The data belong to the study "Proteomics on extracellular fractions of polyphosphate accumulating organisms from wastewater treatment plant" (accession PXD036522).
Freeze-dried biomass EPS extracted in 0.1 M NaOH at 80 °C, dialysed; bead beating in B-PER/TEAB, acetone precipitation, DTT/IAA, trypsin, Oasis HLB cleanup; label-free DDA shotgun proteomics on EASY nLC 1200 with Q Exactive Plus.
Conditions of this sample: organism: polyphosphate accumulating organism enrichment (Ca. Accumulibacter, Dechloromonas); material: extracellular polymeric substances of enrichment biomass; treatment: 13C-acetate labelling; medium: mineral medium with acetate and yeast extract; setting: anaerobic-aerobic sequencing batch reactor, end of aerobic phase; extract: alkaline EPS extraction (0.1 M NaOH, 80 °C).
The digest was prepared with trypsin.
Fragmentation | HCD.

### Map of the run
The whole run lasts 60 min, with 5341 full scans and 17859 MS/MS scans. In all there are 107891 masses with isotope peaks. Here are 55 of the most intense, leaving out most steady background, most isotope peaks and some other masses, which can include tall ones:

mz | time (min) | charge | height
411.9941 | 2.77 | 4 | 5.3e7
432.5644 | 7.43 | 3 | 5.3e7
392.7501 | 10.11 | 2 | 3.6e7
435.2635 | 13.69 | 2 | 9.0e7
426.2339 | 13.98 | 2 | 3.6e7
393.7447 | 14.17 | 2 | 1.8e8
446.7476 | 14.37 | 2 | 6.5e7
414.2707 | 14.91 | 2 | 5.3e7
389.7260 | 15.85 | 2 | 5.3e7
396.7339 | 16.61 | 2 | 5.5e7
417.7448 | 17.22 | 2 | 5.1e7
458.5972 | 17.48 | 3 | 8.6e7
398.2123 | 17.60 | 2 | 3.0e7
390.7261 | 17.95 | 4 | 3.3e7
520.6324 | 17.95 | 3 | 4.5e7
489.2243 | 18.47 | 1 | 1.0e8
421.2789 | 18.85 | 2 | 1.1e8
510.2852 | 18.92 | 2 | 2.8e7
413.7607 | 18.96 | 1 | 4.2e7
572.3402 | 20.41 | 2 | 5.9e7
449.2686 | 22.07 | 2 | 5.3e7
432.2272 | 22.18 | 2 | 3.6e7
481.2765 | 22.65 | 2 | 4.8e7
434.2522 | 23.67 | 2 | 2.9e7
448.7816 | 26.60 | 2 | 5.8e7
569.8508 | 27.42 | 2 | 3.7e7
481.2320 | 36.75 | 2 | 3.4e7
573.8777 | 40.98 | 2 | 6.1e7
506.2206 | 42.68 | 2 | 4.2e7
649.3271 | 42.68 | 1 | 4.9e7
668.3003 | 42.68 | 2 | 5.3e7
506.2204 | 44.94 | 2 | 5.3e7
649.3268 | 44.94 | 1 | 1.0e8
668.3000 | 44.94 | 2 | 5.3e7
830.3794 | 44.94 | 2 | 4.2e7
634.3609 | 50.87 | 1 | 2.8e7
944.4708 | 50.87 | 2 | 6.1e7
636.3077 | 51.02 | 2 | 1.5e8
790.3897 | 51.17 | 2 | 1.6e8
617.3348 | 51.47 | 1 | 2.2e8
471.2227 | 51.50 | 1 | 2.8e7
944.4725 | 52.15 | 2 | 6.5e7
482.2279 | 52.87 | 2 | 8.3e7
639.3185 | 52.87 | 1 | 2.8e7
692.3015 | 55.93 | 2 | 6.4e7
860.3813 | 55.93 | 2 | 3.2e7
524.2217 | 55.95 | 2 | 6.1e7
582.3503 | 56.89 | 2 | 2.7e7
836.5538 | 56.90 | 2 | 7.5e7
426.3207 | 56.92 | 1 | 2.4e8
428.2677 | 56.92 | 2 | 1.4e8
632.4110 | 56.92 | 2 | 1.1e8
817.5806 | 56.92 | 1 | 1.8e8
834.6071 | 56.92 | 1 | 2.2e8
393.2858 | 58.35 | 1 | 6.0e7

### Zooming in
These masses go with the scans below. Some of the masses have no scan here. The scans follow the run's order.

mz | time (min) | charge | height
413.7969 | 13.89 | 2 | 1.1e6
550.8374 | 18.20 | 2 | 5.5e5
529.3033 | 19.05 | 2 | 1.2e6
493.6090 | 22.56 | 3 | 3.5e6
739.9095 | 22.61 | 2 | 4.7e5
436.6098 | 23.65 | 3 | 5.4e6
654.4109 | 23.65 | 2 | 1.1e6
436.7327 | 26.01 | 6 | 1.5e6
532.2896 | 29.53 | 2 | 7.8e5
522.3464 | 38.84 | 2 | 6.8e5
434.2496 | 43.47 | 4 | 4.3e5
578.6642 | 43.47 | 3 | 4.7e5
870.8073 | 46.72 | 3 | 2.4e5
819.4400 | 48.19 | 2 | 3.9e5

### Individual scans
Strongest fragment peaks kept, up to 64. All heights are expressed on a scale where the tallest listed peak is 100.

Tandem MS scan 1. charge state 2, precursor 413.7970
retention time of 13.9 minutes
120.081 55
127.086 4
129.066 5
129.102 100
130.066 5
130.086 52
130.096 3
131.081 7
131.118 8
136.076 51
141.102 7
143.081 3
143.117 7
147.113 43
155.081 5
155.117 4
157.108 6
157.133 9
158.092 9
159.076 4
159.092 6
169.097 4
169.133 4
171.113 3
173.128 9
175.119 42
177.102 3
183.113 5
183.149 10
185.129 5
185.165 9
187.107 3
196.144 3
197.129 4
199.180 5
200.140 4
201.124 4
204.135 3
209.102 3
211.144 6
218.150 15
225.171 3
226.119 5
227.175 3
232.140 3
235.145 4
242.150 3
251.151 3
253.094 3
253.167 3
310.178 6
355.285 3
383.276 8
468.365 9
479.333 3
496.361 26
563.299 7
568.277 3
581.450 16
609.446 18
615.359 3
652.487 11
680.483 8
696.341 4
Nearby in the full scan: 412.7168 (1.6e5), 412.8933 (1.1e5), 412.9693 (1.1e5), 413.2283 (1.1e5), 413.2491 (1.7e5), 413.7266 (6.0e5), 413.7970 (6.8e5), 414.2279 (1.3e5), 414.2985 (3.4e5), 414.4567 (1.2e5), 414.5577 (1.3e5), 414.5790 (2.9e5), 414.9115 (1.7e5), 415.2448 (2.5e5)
Proposed peptide: RIILLAK [fairly high, 90%]
Peak labels:
- y1-H2O, 129.102
- y1-NH3, 130.086
- y1, 147.113
- y2-H2O, 200.140
- y2-NH3, 201.124
- y2, 218.150
- b2-NH3, 253.167
- a3, 355.285
- b3, 383.276
- a4, 468.365
- b4-NH3, 479.333
- b4, 496.361
- a5, 581.450
- b5, 609.446
- a6, 652.487
- b6, 680.483

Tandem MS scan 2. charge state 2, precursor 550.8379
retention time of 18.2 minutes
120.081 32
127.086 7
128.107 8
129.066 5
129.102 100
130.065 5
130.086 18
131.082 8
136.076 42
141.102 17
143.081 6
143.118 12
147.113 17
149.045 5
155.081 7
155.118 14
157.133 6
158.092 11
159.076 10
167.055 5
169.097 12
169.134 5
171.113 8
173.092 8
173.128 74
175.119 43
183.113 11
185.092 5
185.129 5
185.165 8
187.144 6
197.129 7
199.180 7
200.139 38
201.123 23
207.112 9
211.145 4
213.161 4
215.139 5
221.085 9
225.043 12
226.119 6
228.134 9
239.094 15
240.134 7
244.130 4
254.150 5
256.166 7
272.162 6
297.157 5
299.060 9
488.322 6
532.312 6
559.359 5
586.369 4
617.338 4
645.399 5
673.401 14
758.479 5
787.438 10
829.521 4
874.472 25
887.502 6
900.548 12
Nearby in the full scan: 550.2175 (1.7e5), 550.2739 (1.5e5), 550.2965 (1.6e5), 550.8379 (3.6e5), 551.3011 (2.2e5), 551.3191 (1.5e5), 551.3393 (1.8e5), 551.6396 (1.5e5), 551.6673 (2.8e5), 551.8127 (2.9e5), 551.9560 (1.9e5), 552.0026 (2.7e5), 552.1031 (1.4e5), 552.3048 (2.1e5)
Proposed peptide: TVAALLDKAAK [high, 99%]
Peak labels:
- y1-H2O, 129.102
- y1-NH3, 130.086
- y1, 147.113
- a2, 173.128
- b2-H2O, 183.113
- y2-H2O, 200.139
- b2, 201.123
- b3-H2O, 254.150
- int. AAL, 256.166
- b3, 272.162
- y5, 532.312
- y6, 645.399
- y7, 758.479
- y8, 829.521
- y9, 900.548

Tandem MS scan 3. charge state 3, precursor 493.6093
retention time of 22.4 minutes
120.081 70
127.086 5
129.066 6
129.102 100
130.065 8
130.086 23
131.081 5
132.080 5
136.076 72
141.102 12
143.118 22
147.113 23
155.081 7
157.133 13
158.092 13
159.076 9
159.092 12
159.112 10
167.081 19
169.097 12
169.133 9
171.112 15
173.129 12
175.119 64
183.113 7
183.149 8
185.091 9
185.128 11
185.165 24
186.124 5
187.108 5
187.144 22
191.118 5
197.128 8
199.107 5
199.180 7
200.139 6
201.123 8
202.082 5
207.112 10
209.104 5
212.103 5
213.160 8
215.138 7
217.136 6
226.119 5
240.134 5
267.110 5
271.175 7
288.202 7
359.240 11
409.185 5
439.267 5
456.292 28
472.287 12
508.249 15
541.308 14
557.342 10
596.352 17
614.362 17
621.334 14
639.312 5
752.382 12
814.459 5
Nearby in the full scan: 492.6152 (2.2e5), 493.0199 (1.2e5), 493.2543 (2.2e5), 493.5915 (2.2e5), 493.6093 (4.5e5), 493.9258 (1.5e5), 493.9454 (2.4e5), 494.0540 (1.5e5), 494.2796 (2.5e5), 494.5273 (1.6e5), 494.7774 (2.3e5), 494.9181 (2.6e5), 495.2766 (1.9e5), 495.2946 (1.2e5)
Proposed peptide: VAAHEIMIGTPAIR [high, 99%]
Peak labels:
- a2, 143.118
- y1-NH3, 158.092
- b2, 171.112
- y1, 175.119
- y2-NH3, 271.175
- y2, 288.202
- y3, 359.240
- int. AAHE, 409.185
- y4-NH3, 439.267
- y4, 456.292
- b5, 508.249
- y5, 557.342
- y6-H2O, 596.352
- y6, 614.362
- b6, 621.334
- b7, 752.382

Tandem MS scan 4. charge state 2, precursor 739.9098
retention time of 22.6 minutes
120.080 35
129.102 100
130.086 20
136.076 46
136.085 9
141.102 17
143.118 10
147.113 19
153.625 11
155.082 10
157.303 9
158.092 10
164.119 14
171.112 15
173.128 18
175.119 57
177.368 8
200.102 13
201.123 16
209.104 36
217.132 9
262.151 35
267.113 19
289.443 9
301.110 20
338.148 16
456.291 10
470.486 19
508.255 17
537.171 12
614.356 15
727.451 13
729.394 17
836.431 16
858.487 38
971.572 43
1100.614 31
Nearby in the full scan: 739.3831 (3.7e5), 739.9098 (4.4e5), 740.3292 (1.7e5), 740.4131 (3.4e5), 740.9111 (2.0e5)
The same neutral mass as scan 3, at another charge and at about the same time. The peaks in common include scan 3's b2, b5, y1, y4 and y6.
Proposed peptide: VAAHEIMIGTPAIR [high, 99%]
Peak labels:
- a2, 143.118
- y1-NH3, 158.092
- b2, 171.112
- y1, 175.119
- int. AHE, 338.148
- y4, 456.291
- b5, 508.255
- y6, 614.356
- y7, 727.451
- y8, 858.487
- y9, 971.572
- y10, 1100.614

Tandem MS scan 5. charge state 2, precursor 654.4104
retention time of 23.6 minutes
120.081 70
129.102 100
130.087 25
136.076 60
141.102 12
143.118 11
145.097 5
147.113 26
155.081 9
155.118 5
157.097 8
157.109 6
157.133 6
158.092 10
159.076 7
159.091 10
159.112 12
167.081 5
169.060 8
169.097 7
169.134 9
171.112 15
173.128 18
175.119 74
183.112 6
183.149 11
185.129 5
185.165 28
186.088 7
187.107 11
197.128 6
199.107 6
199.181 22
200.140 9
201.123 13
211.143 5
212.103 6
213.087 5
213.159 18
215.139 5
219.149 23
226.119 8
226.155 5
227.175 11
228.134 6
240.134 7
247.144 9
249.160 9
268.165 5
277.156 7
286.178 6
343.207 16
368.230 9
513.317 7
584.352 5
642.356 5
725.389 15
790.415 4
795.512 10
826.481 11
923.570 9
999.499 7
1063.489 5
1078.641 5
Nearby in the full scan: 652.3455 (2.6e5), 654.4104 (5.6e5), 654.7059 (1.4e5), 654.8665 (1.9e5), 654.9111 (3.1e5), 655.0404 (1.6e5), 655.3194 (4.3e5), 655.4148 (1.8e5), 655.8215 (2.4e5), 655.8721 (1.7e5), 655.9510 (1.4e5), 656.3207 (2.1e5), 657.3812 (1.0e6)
Proposed peptide: IVLRALEQPLR [high, 99%]
Peak labels:
- y1-H2O, 157.109
- y1-NH3, 158.092
- y1, 175.119
- a2, 185.165
- b2, 213.159
- y3-NH3, 368.230
- y4, 513.317
- y5, 642.356
- b7, 795.512
- y7, 826.481
- b8, 923.570
- y9-NH3, 1078.641

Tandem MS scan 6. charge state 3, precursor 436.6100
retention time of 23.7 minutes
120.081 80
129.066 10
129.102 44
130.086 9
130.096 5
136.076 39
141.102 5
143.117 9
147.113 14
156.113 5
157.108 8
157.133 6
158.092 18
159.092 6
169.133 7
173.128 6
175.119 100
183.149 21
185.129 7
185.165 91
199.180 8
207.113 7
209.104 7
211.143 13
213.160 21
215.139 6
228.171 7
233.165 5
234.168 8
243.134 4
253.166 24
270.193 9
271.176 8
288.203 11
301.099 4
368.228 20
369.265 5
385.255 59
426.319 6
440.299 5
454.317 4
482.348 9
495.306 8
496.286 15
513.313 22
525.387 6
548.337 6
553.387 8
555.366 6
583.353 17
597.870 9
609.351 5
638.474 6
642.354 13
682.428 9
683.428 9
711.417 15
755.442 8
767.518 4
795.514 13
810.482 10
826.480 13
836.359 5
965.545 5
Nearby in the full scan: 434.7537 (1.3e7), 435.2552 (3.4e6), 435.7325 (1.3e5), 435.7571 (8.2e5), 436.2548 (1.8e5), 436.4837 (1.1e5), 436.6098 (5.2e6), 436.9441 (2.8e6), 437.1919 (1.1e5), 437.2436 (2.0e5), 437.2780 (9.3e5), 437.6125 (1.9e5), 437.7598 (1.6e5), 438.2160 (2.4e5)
The same neutral mass as scan 5, in a different charge state and at about the same time. Recurring here: that scan's b2, b7, y1, y4, y5 and y7.
Proposed peptide: IVLRALEQPLR [high, 99%]
Peak labels:
- y1-H2O, 157.108
- int. AL-CO, 157.133
- y1-NH3, 158.092
- y1, 175.119
- int. PL-CO, 183.149
- int. AL, 185.129
- a2, 185.165
- int. PL, 211.143
- b2, 213.160
- int. LE-CO, 215.139
- b4-NH3^2+, 233.165
- int. LE, 243.134
- y2-H2O, 270.193
- y2-NH3, 271.176
- y2, 288.203
- y3-NH3, 368.228
- y3, 385.255
- int. VLRA, 440.299
- int. LRAL, 454.317
- b4, 482.348
- y4-H2O, 495.306
- y4-NH3, 496.286
- y4, 513.313
- a5, 525.387
- y9^2+, 548.337
- b5, 553.387
- y10^2+, 597.870
- y5, 642.354
- y6, 755.442
- a7, 767.518
- b7, 795.514
- y7, 826.480
- y8-NH3, 965.545

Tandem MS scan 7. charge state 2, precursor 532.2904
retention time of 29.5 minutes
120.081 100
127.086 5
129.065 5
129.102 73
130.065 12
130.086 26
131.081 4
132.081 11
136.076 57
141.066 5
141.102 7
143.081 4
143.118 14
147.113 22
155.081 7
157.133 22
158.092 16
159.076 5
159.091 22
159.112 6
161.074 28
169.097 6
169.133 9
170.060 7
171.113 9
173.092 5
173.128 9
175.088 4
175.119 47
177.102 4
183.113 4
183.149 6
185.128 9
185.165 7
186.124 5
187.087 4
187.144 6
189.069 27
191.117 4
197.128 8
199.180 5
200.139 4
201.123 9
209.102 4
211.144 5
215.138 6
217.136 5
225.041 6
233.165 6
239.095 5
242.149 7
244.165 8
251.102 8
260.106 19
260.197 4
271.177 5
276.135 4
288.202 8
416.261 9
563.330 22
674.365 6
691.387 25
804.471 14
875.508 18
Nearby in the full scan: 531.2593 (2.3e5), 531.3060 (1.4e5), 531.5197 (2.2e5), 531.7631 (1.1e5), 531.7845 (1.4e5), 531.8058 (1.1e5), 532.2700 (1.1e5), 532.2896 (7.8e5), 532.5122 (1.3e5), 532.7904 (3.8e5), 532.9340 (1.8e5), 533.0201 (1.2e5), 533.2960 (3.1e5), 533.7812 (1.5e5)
Proposed peptide: GMALQFQLR [high, 99%]
Peak labels:
- imm F, 120.081
- int. AL-CO, 157.133
- y1-NH3, 158.092
- a2, 161.074
- y1, 175.119
- int. AL, 185.128
- b2, 189.069
- int. LQ, 242.149
- b3, 260.106
- y2-NH3, 271.177
- int. QF, 276.135
- y2, 288.202
- y3, 416.261
- y4, 563.330
- y5-NH3, 674.365
- y5, 691.387
- y6, 804.471
- y7, 875.508

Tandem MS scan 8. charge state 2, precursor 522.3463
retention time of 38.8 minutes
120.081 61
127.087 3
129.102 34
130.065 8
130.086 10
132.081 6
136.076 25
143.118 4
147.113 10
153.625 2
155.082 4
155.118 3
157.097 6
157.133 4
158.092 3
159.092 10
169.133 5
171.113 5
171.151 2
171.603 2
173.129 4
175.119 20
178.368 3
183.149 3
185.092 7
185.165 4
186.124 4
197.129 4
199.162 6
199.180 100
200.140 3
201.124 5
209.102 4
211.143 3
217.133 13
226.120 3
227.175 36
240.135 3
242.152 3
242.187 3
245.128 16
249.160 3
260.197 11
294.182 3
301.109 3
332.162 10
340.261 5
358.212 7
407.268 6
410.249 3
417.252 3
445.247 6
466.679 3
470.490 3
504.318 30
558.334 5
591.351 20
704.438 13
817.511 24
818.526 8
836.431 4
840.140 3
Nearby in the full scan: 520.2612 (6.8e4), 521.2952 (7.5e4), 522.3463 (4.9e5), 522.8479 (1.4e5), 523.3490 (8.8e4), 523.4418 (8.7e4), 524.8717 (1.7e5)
Proposed peptide: LILISPFLK [high, 99%]
Peak labels:
- imm F, 120.081
- y1-H2O, 129.102
- y1-NH3, 130.086
- y1, 147.113
- int. SP-CO, 157.097
- int. IS-CO, 173.129
- int. SP, 185.092
- a2, 199.180
- int. IS, 201.124
- int. PF-CO, 217.133
- b2, 227.175
- y2-H2O, 242.187
- int. PF, 245.128
- y2, 260.197
- int. SPF, 332.162
- b3, 340.261
- int. PFL, 358.212
- y3, 407.268
- int. ISPF, 445.247
- y4, 504.318
- y5, 591.351
- y6, 704.438
- y7, 817.511

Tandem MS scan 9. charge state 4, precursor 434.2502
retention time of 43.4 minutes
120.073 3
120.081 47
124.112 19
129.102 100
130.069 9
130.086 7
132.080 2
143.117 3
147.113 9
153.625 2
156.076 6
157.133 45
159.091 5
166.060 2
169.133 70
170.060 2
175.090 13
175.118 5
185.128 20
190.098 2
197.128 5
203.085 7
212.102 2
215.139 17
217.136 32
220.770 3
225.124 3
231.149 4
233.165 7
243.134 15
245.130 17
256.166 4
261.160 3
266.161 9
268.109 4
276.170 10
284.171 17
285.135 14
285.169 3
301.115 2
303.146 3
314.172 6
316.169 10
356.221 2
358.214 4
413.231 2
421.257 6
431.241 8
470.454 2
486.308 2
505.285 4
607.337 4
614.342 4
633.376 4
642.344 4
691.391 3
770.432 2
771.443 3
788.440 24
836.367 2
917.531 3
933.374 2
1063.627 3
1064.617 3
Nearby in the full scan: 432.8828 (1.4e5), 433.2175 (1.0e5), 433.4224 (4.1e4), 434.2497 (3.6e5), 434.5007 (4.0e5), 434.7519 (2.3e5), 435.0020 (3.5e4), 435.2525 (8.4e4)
Proposed peptide: LMALELFKPFIFHK [high, 99%]
Peak labels:
- imm F, 120.081
- y1-H2O, 129.102
- y1-NH3, 130.086
- y1, 147.113
- a2, 217.136
- b2, 245.130
- y2-H2O, 266.161
- y2, 284.171
- int. ALE, 314.172
- b3, 316.169
- int. PFI, 358.214
- y3-H2O, 413.231
- y3, 431.241
- int. LFKP, 486.308
- y5, 691.391
- y6, 788.440

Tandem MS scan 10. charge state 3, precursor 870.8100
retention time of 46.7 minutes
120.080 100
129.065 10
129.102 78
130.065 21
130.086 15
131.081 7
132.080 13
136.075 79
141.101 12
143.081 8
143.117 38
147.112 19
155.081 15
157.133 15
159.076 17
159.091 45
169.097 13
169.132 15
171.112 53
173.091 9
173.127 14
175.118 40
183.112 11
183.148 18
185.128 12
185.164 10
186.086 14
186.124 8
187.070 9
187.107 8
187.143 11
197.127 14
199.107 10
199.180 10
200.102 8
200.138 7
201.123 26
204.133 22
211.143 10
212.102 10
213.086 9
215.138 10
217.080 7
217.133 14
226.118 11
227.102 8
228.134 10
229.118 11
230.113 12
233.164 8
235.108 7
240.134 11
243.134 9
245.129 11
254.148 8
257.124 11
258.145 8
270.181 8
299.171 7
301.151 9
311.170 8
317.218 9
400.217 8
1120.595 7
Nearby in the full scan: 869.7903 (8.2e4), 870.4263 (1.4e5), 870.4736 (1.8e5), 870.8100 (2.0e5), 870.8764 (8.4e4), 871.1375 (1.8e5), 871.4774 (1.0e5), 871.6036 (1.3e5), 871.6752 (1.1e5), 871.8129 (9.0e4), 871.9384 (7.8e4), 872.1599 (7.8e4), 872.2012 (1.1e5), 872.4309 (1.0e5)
Proposed peptide: VAVTGAAGQIGYSLLFRIASGEMLGK selected as M+1 [low, 55%]
Peak labels:
- imm F, 120.080
- y1-H2O, 129.102
- y1-NH3, 130.086
- imm Y, 136.075
- a2, 143.117
- y1, 147.112
- b2, 171.112
- y2-H2O, 186.124
- y2-NH3, 187.107
- int. GAA, 200.102
- y2, 204.133
- int. TGA-H2O, 212.102
- int. TGA, 230.113
- int. VTG-H2O, 240.134
- int. AGQ, 257.124
- int. VTG, 258.145
- b3, 270.181
- int. GQI, 299.171
- int. TGAA, 301.151
- y3, 317.218

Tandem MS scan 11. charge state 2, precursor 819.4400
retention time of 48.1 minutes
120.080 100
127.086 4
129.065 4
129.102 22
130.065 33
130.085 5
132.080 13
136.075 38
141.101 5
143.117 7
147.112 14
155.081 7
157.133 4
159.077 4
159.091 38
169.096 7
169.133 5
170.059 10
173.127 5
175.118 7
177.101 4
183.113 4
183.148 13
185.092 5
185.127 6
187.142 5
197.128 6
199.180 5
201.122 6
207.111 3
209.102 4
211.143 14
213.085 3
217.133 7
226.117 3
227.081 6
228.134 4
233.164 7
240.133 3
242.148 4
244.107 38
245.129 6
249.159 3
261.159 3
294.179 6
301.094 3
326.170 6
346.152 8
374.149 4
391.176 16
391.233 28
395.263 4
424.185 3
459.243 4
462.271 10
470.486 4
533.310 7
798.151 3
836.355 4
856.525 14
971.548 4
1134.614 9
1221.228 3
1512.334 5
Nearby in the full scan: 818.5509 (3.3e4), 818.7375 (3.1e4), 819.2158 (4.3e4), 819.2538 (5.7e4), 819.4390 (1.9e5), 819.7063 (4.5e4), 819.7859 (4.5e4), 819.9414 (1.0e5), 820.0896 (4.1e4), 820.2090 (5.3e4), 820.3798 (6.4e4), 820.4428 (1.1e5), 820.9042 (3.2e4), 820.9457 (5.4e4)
Proposed peptide: WGFLYDPLIAAPFK [high, 99%]
Peak labels:
- imm F, 120.080
- y1-H2O, 129.102
- y1-NH3, 130.085
- imm Y, 136.075
- int. AP-CO, 141.101
- y1, 147.112
- int. IA-CO, 157.133
- imm W, 159.091
- int. AP, 169.096
- int. PL-CO, 183.148
- int. DP-CO, 185.092
- int. IA, 185.127
- int. PL, 211.143
- int. DP, 213.085
- int. PF-CO, 217.133
- int. FL-CO, 233.164
- int. AAP, 240.133
- b2, 244.107
- int. PF, 245.129
- int. FL, 261.159
- y2, 294.179
- int. DPL, 326.170
- b3, 391.176
- y3, 391.233
- int. PLIA, 395.263
- y4, 462.271
- y5, 533.310
- y8, 856.525
- y9, 971.548
- y10, 1134.614

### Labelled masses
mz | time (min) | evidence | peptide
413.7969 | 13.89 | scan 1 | RIILLAK
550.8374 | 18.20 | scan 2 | TVAALLDKAAK
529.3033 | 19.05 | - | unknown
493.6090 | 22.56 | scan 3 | VAAHEIMIGTPAIR
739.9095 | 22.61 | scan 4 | VAAHEIMIGTPAIR
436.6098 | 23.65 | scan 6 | IVLRALEQPLR
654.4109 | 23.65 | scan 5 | IVLRALEQPLR
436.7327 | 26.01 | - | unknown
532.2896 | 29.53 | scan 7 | GMALQFQLR
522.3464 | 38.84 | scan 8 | LILISPFLK
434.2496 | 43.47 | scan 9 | LMALELFKPFIFHK
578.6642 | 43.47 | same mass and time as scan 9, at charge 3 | LMALELFKPFIFHK
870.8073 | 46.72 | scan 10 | VAVTGAAGQIGYSLLFRIASGEMLGK selected as M+1 (uncertain)
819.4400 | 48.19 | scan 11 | WGFLYDPLIAAPFK